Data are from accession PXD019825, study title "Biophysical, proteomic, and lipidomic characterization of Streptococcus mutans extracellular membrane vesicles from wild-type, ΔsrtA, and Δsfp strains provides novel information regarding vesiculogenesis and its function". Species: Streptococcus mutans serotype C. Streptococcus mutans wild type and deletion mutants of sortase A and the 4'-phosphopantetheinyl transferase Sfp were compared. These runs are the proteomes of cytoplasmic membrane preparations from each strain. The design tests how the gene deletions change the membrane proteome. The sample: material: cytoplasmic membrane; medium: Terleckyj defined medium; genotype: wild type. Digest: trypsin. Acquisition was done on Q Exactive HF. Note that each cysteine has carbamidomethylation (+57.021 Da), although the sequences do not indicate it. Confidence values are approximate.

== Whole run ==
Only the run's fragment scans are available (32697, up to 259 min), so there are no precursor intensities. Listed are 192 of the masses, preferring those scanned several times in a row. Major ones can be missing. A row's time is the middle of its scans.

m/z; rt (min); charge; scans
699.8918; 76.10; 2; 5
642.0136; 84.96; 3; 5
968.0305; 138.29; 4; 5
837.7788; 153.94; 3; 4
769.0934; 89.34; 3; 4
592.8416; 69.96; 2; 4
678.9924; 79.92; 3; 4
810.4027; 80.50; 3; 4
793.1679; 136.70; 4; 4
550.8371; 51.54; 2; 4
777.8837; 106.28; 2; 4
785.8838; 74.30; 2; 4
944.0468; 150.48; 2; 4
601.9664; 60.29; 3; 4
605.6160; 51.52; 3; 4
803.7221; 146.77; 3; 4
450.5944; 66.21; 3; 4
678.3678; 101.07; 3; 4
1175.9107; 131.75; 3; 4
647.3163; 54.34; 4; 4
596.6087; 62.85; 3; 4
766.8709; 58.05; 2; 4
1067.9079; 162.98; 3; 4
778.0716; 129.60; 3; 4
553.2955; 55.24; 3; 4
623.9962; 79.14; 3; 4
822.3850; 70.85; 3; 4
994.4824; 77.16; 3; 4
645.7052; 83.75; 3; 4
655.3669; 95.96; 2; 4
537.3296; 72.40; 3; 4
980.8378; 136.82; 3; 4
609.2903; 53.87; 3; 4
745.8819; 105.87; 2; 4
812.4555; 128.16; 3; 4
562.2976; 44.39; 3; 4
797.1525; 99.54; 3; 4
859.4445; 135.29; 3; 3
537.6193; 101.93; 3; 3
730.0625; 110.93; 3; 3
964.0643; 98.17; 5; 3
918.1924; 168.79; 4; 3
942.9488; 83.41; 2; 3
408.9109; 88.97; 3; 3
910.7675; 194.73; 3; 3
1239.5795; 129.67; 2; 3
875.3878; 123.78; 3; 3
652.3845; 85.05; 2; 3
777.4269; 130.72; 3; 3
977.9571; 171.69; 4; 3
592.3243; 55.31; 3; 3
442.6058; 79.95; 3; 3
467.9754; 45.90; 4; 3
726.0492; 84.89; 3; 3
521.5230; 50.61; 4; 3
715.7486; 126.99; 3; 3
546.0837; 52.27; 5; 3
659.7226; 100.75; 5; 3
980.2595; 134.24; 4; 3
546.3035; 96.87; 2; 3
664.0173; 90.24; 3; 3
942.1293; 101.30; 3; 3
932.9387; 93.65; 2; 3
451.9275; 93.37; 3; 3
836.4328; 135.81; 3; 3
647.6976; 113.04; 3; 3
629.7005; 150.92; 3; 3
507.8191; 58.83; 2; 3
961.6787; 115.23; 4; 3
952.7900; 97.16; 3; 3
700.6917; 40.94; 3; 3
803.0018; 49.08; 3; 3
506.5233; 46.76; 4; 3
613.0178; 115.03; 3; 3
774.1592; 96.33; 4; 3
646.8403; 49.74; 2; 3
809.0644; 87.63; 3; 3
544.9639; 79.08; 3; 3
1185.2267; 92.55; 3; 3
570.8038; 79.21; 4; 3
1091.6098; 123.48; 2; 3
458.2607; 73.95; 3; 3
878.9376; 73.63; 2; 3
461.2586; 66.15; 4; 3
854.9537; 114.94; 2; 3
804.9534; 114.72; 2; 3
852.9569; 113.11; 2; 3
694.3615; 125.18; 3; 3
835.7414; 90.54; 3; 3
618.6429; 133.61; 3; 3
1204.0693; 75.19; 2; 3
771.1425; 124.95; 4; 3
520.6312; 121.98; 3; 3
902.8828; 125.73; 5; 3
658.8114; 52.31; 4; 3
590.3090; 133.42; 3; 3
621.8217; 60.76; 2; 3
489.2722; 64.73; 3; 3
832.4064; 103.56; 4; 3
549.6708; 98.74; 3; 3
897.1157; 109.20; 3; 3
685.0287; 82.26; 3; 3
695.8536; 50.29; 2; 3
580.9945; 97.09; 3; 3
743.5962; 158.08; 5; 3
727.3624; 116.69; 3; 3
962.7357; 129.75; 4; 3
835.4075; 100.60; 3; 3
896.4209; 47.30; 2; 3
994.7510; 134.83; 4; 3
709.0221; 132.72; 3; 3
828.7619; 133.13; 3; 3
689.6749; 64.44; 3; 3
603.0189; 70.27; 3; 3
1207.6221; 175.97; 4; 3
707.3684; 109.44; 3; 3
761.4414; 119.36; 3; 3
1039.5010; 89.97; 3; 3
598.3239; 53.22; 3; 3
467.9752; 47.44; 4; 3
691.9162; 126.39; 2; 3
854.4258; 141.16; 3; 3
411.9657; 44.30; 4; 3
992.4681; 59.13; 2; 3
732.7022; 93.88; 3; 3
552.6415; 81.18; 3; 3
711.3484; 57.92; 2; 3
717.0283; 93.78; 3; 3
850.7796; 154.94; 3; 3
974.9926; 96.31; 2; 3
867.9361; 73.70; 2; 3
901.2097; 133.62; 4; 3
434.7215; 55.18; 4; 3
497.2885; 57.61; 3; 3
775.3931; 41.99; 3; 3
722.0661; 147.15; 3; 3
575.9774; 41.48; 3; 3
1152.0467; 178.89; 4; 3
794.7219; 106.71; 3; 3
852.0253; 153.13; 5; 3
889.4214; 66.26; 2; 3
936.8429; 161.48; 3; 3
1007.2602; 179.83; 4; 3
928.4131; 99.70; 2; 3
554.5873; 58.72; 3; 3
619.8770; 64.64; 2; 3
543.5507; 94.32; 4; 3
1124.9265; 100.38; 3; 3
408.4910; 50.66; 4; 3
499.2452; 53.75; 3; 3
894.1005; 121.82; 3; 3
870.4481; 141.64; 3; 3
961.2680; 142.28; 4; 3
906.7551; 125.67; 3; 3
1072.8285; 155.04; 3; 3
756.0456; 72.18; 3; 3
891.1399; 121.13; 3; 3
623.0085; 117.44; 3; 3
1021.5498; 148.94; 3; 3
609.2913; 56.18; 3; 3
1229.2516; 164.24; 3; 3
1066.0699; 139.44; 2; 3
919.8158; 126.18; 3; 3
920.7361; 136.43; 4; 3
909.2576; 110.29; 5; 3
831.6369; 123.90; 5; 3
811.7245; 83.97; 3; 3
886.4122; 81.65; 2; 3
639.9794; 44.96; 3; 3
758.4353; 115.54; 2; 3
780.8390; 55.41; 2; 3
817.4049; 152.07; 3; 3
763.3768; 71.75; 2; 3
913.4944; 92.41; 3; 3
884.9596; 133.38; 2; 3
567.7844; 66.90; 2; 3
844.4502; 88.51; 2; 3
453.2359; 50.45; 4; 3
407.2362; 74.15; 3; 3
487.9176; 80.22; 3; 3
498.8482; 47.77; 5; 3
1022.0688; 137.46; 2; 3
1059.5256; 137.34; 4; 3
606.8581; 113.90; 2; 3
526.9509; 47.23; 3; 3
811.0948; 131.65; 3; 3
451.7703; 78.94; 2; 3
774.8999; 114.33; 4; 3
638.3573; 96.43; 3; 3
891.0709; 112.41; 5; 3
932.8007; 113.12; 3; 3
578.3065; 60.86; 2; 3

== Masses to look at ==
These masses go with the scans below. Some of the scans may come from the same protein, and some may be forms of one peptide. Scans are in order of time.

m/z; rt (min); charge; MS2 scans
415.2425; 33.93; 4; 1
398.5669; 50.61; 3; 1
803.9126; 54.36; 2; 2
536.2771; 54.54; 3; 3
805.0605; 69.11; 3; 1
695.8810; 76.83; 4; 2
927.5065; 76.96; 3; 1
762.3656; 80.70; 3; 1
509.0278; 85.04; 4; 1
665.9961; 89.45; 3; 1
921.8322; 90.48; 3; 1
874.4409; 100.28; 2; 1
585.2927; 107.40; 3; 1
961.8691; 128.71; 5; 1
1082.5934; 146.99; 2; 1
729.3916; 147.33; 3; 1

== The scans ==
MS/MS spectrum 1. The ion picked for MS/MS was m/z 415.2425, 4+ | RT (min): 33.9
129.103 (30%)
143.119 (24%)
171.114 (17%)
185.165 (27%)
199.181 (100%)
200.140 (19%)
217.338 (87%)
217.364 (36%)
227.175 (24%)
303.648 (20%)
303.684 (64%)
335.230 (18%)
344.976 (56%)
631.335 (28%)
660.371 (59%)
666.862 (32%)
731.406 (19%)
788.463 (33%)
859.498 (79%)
Match: IIVASDTVAKDELRK (high, 90%)
Peak labels: a2 (199.181), y7 (859.498), y5 (660.371), y6 (788.463), y12²⁺ (666.862), y1-H2O (129.103), y11²⁺ (631.335), b2 (227.175), internal VA-CO (143.119), y3-NH3²⁺ (200.140), internal VA (171.114)

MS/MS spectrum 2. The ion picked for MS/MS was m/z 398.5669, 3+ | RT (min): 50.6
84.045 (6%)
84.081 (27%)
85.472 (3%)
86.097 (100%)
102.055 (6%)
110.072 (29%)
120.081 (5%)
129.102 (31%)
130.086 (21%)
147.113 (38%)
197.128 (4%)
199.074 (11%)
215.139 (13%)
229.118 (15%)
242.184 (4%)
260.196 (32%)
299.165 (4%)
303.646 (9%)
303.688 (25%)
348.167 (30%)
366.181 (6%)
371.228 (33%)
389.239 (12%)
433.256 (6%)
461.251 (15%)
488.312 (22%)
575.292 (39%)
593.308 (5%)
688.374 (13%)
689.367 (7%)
Match: Q[+0.9840]VHINIVEIK (high, 95%)
Peak labels: imm L/I (86.097), b5-H2O (575.292), y1 (147.113), y3-H2O (371.228), y2 (260.196), y1-H2O (129.102), b3-H2O (348.167), imm H (110.072), imm K-NH3 (84.081), y4 (488.312), y1-NH3 (130.086), b2 (229.118), b4-H2O (461.251), b6-H2O (688.374), y3 (389.239), b6-NH3 (689.367), b3 (366.181), imm E-H2O (84.045), a1 (102.055), b5 (593.308), y2-H2O (242.184)

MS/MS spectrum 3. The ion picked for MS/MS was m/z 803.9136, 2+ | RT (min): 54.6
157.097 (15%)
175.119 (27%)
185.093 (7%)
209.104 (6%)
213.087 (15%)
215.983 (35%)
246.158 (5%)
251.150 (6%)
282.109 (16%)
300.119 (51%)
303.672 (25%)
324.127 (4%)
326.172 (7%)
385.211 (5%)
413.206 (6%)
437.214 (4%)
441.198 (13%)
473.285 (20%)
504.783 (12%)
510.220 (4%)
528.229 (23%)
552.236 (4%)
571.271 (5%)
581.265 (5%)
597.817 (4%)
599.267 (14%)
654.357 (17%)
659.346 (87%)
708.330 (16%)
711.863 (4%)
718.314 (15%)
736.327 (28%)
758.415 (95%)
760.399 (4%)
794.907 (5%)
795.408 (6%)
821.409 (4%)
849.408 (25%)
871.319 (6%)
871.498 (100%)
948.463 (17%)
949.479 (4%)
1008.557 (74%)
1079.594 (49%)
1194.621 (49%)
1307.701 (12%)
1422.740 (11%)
Match: SPDLDAHLVGENIAR (very high, 99%)
Peak labels: y8 (871.498), y7 (758.415), y6 (659.346), y9 (1008.557), b3 (300.119), y10 (1079.594), y11 (1194.621), b7 (736.327), y1 (175.119), b8 (849.408), b5 (528.229), y4 (473.285), y12²⁺ (654.357), a7 (708.330), b3-H2O (282.109), internal PD (213.087), a2 (157.097), b7-H2O (718.314), b6 (599.267), internal PDLD (441.198), y9²⁺ (504.783), y12 (1307.701), y13 (1422.740), b2 (185.093), internal PDL (326.172), internal AH (209.104), prec-NH3²⁺ (795.408), b4 (413.206), internal HL (251.150), a4 (385.211), a6 (571.271), b6-H2O (581.265), prec-H2O²⁺ (794.907), y2 (246.158), y11²⁺ (597.817), y13²⁺ (711.863), y14²⁺ (760.399), b5-H2O (510.220), internal LDAH (437.214)

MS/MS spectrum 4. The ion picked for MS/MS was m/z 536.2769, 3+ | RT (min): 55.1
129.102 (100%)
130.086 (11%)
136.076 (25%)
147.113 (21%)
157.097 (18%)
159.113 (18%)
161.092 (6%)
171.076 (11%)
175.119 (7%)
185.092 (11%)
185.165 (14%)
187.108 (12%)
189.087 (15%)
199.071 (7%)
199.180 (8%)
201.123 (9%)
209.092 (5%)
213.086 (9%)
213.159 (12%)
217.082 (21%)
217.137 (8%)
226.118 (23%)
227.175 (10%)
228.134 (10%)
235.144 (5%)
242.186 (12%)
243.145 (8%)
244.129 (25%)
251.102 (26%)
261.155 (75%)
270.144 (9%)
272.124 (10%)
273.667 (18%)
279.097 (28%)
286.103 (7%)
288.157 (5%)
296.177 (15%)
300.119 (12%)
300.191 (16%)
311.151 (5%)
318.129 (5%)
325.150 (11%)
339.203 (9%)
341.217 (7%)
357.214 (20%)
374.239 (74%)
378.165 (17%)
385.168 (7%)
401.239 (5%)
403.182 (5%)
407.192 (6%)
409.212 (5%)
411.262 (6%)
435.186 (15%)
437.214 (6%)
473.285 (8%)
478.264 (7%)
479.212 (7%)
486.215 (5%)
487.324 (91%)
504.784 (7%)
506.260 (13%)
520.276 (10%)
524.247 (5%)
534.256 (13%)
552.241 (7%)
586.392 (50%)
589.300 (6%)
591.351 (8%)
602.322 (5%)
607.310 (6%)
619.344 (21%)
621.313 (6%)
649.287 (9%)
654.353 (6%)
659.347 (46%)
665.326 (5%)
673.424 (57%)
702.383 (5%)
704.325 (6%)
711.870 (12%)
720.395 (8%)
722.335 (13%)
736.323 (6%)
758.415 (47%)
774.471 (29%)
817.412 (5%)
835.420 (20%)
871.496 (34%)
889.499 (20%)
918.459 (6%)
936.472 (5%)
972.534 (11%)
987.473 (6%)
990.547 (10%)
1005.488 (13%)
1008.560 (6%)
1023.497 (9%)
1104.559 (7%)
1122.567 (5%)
Same neutral mass as scan 3, in a different charge state and at about the same time. Recurring here: that scan's y4, y6, y7, y8, y9, y9²⁺, y12²⁺ and y13²⁺.
Match: SPDLDAHLVGENIAR (very high, 99%)
Peak labels: y7 (758.415), y6 (659.347), y8 (871.496), a2 (157.097), b3 (300.119), y13²⁺ (711.870), b2 (185.092), y9-H2O (990.547), a3 (272.124), y4 (473.285), y1 (175.119), y9²⁺ (504.784), b7 (736.323), y9 (1008.560), y12²⁺ (654.353), y11-NH3²⁺ (589.300), y5 (602.322)
Likely co-fragmented peptide: IKDYVTDTSVILNK [z=3] - y1 (147.113), b2 (242.186), y2 (261.155), b3 (357.214), y3 (374.239), y4 (487.324), b4 (520.276), y5 (586.392), b5 (619.344), y6 (673.424), b6 (720.395), y7 (774.471), b7 (835.420), y8 (889.499), b8 (936.472), b9 (1023.497), b10 (1122.567)

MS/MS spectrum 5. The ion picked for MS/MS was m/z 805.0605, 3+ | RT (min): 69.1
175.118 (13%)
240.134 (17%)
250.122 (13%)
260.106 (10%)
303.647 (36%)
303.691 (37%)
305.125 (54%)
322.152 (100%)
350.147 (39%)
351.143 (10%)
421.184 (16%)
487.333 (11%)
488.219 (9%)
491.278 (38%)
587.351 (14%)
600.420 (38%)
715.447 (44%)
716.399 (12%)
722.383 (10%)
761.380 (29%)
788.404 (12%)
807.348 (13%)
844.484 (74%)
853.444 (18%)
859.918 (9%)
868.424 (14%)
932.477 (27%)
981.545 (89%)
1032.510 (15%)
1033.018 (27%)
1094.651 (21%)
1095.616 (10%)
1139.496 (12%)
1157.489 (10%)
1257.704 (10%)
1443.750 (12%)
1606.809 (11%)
Match: WYAEKEYADYLHEDLAIRK (high, 90%)
Peak labels: a2 (322.152), y8 (981.545), y7 (844.484), y6 (715.447), b2 (350.147), y5 (600.420), y8²⁺ (491.278), y17²⁺ 13C (1033.018), y15²⁺ (932.477), y9 (1094.651), b3 (421.184), y17²⁺ (1032.510), y14²⁺ (868.424), y12 (1443.750), y4 (487.333), y13 (1606.809), y12²⁺ (722.383), y10 (1257.704), y14-NH3²⁺ (859.918)

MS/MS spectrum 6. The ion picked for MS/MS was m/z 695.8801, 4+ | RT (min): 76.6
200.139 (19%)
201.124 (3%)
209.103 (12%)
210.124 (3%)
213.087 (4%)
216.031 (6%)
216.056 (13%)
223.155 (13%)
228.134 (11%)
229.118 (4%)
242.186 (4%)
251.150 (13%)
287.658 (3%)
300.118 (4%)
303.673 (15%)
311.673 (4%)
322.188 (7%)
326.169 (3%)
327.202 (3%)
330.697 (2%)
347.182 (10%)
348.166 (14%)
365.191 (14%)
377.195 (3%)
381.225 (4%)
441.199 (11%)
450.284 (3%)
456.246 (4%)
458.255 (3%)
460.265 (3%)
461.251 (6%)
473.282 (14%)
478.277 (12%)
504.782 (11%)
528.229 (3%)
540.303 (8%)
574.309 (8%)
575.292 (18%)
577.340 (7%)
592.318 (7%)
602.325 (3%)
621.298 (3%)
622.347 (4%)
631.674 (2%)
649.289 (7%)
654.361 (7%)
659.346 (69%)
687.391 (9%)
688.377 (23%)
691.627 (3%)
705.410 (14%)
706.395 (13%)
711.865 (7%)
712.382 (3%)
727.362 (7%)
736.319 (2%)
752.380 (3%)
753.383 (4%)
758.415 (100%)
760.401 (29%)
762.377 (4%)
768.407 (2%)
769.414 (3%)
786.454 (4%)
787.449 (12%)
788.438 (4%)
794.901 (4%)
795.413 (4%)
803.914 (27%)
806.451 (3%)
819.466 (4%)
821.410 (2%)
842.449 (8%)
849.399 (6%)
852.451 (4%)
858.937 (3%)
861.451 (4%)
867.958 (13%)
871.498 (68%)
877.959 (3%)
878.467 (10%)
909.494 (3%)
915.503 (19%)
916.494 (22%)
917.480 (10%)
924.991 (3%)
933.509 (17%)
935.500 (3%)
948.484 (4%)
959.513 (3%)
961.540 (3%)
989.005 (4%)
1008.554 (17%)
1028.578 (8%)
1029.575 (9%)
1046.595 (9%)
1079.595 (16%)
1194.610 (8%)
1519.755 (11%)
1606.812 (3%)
Relative to scan 3, this peptide measures about 1173.68 Da heavier. Shared peaks include scan 3's y8, y9, y9²⁺, y10, y11, y12²⁺, y13²⁺ and y14²⁺.
Match: QVHINIVEIKSPDLDAHLVGENIAR (very high, 99%)
Peak labels: y7 (758.415), y6 (659.346), y8 (871.498), y14²⁺ (760.401), y15²⁺ (803.914), b6-NH3 (688.377), b8-NH3 (916.494), b8-H2O (915.503), a2 (200.139), b5-NH3 (575.292), y9 (1008.554), b8 (933.509), y10 (1079.595), y4 (473.282), b6 (705.410), b3 (365.191), b3-NH3 (348.166), internal HI-CO (223.155), y16²⁺ (867.958), internal HI (251.150), b7-NH3 (787.449), internal AH (209.103), b4 (478.277), y9²⁺ (504.782), b2 (228.134), internal PDLD (441.199), b3-H2O (347.182), b16-NH3²⁺ (878.467), b9-NH3 (1029.575), b9 (1046.595), b6-H2O (687.391), y11 (1194.610), b5-H2O (574.309), b15-H2O²⁺ (842.449), b9-H2O (1028.578), y10²⁺ (540.303), y13²⁺ (711.865), b5 (592.318), internal PDLDAH (649.289), internal AHL (322.188), y12²⁺ (654.361), b4-NH3 (461.251), internal NIVE (456.246), internal SPD (300.118), internal IK (242.186), b7-H2O (786.454), y15-H2O²⁺ (794.901), internal PD (213.087), internal VE (229.118), b2-H2O (210.124), y15 (1606.812), internal VE-CO (201.124), b8-H2O²⁺ (458.255), a4 (450.284), internal PDL (326.169), prec-NH3⁴⁺ (691.627), y5 (602.325), b5-H2O²⁺ (287.658), internal NIV (327.202), b4-H2O (460.265), y21³⁺ (768.407)

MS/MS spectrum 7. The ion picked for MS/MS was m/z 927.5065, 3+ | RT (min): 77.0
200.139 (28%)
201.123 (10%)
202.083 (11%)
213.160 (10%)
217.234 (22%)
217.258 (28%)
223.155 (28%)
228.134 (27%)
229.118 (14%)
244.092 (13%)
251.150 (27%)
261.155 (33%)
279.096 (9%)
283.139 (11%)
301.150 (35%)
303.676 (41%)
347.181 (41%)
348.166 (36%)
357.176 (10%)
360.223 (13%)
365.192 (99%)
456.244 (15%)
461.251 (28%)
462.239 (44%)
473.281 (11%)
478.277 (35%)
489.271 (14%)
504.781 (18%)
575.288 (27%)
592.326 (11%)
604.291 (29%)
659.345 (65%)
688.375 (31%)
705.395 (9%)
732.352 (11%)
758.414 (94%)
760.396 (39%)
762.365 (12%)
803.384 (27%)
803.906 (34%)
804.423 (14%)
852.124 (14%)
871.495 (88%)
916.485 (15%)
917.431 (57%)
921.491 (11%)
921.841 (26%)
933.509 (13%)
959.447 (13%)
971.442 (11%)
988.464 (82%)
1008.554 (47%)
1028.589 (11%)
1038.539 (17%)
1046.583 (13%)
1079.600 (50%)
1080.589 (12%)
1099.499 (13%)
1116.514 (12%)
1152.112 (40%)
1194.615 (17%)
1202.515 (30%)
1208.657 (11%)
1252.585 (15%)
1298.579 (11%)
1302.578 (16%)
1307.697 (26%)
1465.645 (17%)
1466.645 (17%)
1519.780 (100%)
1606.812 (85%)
The same neutral mass as scan 6, at another charge and at about the same time. Recurring here: that scan's y8, y9, y9²⁺, y10, y11, y14²⁺, y15 and y15²⁺.
Match: QVHINIVEIKSPDLDAHLVGENIAR (very high, 99%)
Peak labels: y14 (1519.780), b3 (365.192), y7 (758.414), y8 (871.495), y15 (1606.812), y6 (659.345), y10 (1079.600), y9 (1008.554), b3-H2O (347.181), y21²⁺ (1152.112), y14²⁺ (760.396), b3-NH3 (348.166), b4 (478.277), y15²⁺ (803.906), b6-NH3 (688.375), b4-NH3 (461.251), a2 (200.139), internal HI-CO (223.155), b2 (228.134), internal HI (251.150), b5-NH3 (575.288), y12 (1307.697), prec-NH3³⁺ (921.841), y9²⁺ (504.781), y11 (1194.615), y19²⁺ (1038.539), b8-NH3 (916.485), internal NIVE (456.244), internal VE (229.118), internal EN (244.092), b9 (1046.583), b8 (933.509), y22²⁺ (1208.657), prec-H2O³⁺ (921.491), b5 (592.326), y4 (473.281), b9-H2O (1028.589), internal ENI (357.176), internal IV (213.160), internal VE-CO (201.123), b6 (705.395)

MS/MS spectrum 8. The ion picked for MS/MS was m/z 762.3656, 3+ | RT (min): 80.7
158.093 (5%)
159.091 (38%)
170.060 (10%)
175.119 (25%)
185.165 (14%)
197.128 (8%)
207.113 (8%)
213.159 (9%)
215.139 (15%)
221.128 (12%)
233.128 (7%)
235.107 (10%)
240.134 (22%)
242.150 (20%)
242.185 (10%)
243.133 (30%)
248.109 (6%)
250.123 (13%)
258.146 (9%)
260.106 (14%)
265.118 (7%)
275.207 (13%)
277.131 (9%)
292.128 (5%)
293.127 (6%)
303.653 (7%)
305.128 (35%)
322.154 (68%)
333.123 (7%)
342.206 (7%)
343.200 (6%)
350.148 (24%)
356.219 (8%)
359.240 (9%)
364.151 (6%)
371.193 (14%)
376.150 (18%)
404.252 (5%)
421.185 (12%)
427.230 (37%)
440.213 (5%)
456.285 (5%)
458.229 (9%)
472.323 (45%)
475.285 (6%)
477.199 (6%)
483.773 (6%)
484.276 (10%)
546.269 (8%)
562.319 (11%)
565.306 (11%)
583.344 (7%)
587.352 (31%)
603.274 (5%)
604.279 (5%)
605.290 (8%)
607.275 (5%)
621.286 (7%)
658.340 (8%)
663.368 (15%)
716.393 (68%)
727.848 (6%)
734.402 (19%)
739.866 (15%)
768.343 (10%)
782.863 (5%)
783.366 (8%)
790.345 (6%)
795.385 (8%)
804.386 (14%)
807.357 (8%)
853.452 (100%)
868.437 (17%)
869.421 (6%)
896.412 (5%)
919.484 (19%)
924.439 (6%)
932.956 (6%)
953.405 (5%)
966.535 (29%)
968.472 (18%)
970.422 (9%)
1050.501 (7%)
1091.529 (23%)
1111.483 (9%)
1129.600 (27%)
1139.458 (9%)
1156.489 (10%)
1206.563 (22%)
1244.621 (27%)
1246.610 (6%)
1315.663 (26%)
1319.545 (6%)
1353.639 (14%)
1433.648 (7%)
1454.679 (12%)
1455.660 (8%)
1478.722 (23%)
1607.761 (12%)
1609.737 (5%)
Compared with scan 5, the neutral mass is about 128.08 Da lighter. Shared peaks include scan 5's b2 and b3. Shifted by that mass, divided by the ion's charge: that scan's y4 to 359.240 (y3 here), y6 to 587.352 (y5 here), y7 to 716.393 (y6 here), y8 to 853.452 (y7 here), y8²⁺ to 427.230 (y7²⁺ here).
Match: WYAEKEYADYLHEDLAIR (very high, 99%)
Peak labels: y7 (853.452), y6 (716.393), a2 (322.154), y4 (472.323), imm W (159.091), y7²⁺ (427.230), y5 (587.352), y8 (966.535), y10 (1244.621), y9 (1129.600), y11 (1315.663), y1 (175.119), b2 (350.148), y12 (1478.722), internal EK-H2O (240.134), y16²⁺ (968.472), y14²⁺ (868.437), y12²⁺ (739.866), y13²⁺ (804.386), y13 (1607.761), b3 (421.185), y9²⁺ (565.306), internal YA (235.107), b9 (1156.489), y3 (359.240), b9-NH3 (1139.458), b7 (970.422), internal EK (258.146), y11²⁺ (658.340), internal YA-CO (207.113), b6 (807.357), y13-H2O²⁺ (795.385), y15-NH3²⁺ (924.439), b7-NH3²⁺ (477.199), internal YAE (364.151), y8²⁺ (483.773), b10 (1319.545), y15²⁺ (932.956), b6-NH3 (790.345), b7-NH3 (953.405), y1-NH3 (158.093)
Likely co-fragmented peptide: GALELVIKPYDTYQTFDGDGQATSAEKK [z=4] - b3 (242.150), y2 (275.207), b4 (371.193), y3 (404.252), y4 (475.285), b5 (484.276), y5 (562.319), b6 (583.344), y6 (663.368), y7 (734.402), y9 (919.484), y11 (1091.529), y12 (1206.563), y14 (1454.679)

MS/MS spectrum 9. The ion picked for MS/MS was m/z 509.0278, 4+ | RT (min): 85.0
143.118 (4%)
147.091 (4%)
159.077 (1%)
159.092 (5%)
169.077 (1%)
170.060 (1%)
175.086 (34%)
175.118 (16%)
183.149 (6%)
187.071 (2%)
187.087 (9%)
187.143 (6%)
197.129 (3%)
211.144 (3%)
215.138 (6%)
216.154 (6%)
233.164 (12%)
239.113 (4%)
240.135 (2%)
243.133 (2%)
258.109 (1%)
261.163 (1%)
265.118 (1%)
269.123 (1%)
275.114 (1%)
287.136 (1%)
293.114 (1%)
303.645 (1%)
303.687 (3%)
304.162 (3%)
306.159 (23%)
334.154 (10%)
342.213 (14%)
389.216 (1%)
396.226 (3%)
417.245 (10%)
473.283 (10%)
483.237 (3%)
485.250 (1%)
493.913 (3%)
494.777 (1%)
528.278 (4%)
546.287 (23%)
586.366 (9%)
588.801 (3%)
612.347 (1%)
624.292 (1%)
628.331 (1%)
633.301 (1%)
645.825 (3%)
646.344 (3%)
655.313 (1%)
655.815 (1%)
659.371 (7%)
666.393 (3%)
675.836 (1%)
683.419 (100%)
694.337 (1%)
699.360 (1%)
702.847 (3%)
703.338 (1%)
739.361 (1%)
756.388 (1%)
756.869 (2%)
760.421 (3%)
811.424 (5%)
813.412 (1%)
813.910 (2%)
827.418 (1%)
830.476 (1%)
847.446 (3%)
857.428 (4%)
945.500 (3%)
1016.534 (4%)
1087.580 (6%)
Match: FIQKELADAAVSTIEIER (very high, 99%)
Peak labels: y4 (546.287), y1 (175.118), a2 (233.164), y3 (417.245), y5 (659.371), b10 (1087.580), y4-H2O (528.278), b9 (1016.534), b8 (945.500), y7 (847.446), b5 (646.344), y6 (760.421), y2 (304.162), b2 (261.163), internal ADA (258.109), y2-NH3 (287.136), b12-H2O²⁺ (628.331), b7 (830.476), b3 (389.216)

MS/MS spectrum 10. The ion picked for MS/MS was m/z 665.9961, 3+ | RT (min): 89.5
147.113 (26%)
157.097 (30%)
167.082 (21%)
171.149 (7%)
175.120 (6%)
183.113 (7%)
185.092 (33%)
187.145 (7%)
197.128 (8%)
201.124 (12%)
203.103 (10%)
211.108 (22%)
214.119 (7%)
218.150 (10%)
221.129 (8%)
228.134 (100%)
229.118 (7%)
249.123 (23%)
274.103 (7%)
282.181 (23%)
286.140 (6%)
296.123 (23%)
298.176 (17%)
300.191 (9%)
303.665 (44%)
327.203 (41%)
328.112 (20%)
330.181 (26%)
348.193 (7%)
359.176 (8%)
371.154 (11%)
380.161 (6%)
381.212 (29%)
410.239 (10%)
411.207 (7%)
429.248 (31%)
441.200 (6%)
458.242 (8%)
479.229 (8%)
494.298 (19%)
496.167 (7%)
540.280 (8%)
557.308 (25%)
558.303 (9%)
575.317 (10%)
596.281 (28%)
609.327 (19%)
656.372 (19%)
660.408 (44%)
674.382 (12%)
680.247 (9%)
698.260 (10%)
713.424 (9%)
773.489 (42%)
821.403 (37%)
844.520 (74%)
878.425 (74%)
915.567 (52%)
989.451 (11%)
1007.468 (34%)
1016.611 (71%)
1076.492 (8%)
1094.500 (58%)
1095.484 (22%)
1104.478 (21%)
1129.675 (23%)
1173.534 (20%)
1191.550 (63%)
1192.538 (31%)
Match: VQVVTFMPSEGPDDLYAK (very high, 99%)
Peak labels: b2 (228.134), y8 (878.425), y11 (1191.550), y10 (1094.500), b3 (327.203), y7 (821.403), y9 (1007.468), internal PS (185.092), internal PS-CO (157.097), y3 (381.212), y11²⁺ (596.281), internal VTF-H2O (330.181), y1 (147.113), internal VVT-H2O (282.181), internal TF (249.123), b2-NH3 (211.108), internal PS-H2O (167.082), y11-H2O (1173.534), internal PDD (328.112), b6-H2O (656.372), y4 (494.298), y5 (609.327), y2-NH3 (201.124), b6 (674.382), y9-H2O (989.451), internal PSEG (371.154), y2 (218.150), internal VVT (300.191), internal TF-CO (221.129), internal VTFM (479.229), y10-H2O (1076.492), internal VTF (348.193), internal DL (229.118), internal SEG (274.103), y7²⁺ (411.207), internal PDDL (441.200), internal TFM (380.161)

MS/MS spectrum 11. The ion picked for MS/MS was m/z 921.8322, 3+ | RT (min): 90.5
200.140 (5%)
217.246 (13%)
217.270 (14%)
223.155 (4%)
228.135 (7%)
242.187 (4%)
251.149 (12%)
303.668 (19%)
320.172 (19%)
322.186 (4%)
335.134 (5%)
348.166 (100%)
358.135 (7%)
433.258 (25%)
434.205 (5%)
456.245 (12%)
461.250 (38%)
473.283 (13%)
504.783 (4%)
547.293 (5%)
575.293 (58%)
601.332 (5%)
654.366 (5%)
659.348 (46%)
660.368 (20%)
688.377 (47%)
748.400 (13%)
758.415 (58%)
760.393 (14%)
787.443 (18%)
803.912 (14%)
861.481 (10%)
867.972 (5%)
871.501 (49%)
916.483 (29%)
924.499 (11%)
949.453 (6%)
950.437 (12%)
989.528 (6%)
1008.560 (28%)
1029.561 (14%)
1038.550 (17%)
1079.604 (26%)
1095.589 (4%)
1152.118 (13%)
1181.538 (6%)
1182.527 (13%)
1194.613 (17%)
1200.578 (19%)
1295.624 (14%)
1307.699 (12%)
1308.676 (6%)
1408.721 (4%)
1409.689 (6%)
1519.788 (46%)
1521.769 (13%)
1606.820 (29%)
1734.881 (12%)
Against scan 6, this peptide measures about 17.02 Da lighter. Shared peaks include that scan's y9²⁺, y10, y11, y12²⁺, y14²⁺, y15, y15²⁺ and y16²⁺. Moved by the same mass: scan 6's b3 to 348.166, b4 to 461.250, b5 to 575.293, b6 to 688.377, b8 to 916.483.
Match: [-17.0265]-QVHINIVEIKSPDLDAHLVGENIAR (very high, 99%)
Peak labels: b3 (348.166), y7 (758.415), b5 (575.293), y8 (871.501), b6 (688.377), y14 (1519.788), y6 (659.348), b4 (461.250), y15 (1606.820), b8 (916.483), y9 (1008.560), y10 (1079.604), a4 (433.258), a3 (320.172), b7 (787.443), y19²⁺ (1038.550), y11 (1194.613), y15²⁺ (803.912), b9 (1029.561), y14²⁺ (760.393), y4 (473.283), y21²⁺ (1152.118), internal NIVE (456.245), internal HI (251.149), y12 (1307.699), y17²⁺ (924.499), internal IN (228.135), y16²⁺ (867.972), y12²⁺ (654.366), internal IN-CO (200.140), internal HI-CO (223.155), internal AHL (322.186), internal IK (242.187), y9²⁺ (504.783)

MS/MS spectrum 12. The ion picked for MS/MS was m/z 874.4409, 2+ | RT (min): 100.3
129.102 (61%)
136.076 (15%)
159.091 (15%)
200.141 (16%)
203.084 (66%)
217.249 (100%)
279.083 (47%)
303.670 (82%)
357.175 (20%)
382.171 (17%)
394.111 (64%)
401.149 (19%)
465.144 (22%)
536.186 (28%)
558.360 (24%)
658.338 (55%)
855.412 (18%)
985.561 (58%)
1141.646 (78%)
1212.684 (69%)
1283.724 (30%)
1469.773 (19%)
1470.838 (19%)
Match: M[+15.9949]MDAAAGVEQVAANIIK (low, 45%) or MM[+15.9949]DAAAGVEQVAANIIK (low, 45%)
Peak labels (top candidate): y11 (1141.646), y12 (1212.684), b3 (394.111), y1-H2O (129.102), y9 (985.561), b2 (279.083), y13 (1283.724), b5 (536.186), y5 (558.360), b4 (465.144), internal VEQ (357.175), y15 (1469.773), b4-CH4SO (401.149)

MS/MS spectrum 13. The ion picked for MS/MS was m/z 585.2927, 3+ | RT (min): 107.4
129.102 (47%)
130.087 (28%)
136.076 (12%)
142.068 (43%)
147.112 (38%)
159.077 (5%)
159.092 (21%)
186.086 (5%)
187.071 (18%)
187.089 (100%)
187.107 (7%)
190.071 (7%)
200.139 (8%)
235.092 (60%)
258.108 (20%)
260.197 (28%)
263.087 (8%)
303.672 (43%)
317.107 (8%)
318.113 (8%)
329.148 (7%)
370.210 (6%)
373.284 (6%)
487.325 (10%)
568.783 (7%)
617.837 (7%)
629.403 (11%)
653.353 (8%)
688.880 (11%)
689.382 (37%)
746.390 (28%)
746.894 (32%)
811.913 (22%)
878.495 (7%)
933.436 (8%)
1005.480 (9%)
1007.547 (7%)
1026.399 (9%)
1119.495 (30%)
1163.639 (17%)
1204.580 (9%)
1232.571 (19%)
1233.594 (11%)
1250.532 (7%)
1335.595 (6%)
Match: MMDAAAGVEQVAANIIK plus a sodium ion in place of a proton (+21.982 Da), site not determined (high, 90%)
Peak labels: a2 (235.092), y1-H2O (129.102), y1 (147.112), y15²⁺ 13C (746.894), y15²⁺ (746.390), y1-NH3 (130.087), y2 (260.197), y16²⁺ (811.913), internal DAA (258.108), y11 (1163.639), y6 (629.403), y14²⁺ (688.880), y4 (487.325), b10 (1026.399), internal MDA (318.113), y13²⁺ (653.353), b2 (263.087), b13-NH3 (1250.532), internal DAAA (329.148), y9 (1007.547), y12²⁺ (617.837), internal QVAA (370.210), y3 (373.284)

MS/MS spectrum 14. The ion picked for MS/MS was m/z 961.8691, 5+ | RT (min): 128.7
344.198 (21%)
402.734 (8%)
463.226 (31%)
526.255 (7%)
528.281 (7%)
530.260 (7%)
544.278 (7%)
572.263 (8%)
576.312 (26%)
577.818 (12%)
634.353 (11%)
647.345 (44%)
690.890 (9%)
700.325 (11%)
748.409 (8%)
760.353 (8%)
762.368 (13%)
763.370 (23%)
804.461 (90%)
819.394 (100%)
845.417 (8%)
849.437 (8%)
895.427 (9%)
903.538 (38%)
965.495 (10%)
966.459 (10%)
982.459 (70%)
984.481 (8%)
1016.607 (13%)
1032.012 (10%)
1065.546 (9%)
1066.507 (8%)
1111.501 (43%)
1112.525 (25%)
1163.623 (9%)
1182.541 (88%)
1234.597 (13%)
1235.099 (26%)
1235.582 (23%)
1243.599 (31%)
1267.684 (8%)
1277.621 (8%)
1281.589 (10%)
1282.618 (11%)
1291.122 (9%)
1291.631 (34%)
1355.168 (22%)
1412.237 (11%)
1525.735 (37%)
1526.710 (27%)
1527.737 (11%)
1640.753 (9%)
Match: none found

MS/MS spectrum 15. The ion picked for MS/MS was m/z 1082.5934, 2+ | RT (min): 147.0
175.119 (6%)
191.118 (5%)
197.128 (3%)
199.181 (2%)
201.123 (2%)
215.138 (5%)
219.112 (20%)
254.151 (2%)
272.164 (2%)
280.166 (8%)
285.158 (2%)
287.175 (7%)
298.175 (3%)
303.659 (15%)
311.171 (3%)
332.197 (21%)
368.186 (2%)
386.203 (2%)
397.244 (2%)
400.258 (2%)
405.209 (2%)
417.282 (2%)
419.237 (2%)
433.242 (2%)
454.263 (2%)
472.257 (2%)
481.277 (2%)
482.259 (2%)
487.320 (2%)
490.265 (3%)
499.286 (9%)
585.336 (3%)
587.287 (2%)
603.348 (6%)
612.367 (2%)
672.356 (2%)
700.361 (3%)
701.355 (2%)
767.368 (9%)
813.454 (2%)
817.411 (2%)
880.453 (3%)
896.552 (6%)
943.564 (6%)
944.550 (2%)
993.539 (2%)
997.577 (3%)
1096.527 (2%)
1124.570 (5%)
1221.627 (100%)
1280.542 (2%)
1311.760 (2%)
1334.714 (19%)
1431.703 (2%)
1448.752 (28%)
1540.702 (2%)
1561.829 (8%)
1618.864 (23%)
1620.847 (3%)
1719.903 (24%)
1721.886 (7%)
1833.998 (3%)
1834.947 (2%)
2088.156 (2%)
Match: FAIITGLNLPMLIQAYTER (very high, 99%)
Peak labels: y10 (1221.627), y12 (1448.752), y15 (1719.903), y14 (1618.864), b3 (332.197), b2 (219.112), y11 (1334.714), y6 (767.368), y13 (1561.829), b6 (603.348), b9 (943.564), y1 (175.119), y9 (1124.570), internal IT (215.138), a2 (191.118), y7 (880.453), internal IT-H2O (197.128), b6-H2O (585.336), b8-NH3 (813.454), internal TGLN (386.203), y8 (993.539), y3 (405.209), internal GLN (285.158)

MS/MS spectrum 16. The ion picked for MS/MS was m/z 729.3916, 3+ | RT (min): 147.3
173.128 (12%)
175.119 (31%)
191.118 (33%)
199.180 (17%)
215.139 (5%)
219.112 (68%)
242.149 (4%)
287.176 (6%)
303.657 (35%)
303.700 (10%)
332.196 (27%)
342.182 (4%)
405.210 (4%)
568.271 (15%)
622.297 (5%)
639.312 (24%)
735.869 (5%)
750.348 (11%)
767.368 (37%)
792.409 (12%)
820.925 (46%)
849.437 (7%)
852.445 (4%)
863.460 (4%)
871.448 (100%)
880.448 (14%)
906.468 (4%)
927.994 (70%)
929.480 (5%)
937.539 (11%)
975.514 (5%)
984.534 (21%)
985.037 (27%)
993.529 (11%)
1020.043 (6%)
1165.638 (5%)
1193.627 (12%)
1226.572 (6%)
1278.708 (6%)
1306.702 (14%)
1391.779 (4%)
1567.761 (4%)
Match: unassigned

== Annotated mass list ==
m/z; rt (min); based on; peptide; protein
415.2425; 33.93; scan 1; IIVASDTVAKDELRK; PTS system mannose-specific EIIAB component (A0AAX1K2V9)
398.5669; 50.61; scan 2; Q[+0.9840]VHINIVEIK; rpsC
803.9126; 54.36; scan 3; SPDLDAHLVGENIAR; rpsC
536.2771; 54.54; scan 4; SPDLDAHLVGENIAR; rpsC
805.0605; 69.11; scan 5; WYAEKEYADYLHEDLAIRK; rpsC
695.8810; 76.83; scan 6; QVHINIVEIKSPDLDAHLVGENIAR; rpsC
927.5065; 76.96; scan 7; QVHINIVEIKSPDLDAHLVGENIAR; rpsC
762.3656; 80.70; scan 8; WYAEKEYADYLHEDLAIR; rpsC
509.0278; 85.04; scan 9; FIQKELADAAVSTIEIER; rpsC
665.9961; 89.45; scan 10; VQVVTFMPSEGPDDLYAK; PTS system mannose-specific EIIAB component (A0AAX1K2V9)
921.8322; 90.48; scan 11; [-17.0265]-QVHINIVEIKSPDLDAHLVGENIAR; rpsC
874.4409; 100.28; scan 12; M[+15.9949]MDAAAGVEQVAANIIK (site uncertain); PTS system mannose-specific EIIAB component (A0AAX1K2V9)
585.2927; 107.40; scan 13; MMDAAAGVEQVAANIIK with a sodium ion in place of a proton (+21.982 Da); the site is not settled; PTS system mannose-specific EIIAB component (A0AAX1K2V9)
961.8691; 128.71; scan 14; unknown; -
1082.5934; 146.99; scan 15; FAIITGLNLPMLIQAYTER; PTS system mannose-specific EIIAB component (A0AAX1K2V9)
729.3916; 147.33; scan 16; unknown; -

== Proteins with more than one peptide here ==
- Scans 1, 10, 12, 13 and 15: 4 peptides of PTS system mannose-specific EIIAB component (IGS65_009095, A0AAX1K2V9). These scans cover residues 31-48, 89-124 and 197-211 of its 330 residues.
- Scans 2, 3, 4, 5, 6, 7, 8, 9 and 11: 6 peptides of Small ribosomal subunit protein uS3 (rpsC, P59186). These scans cover residues 22-58 and 97-121 of its 217 residues.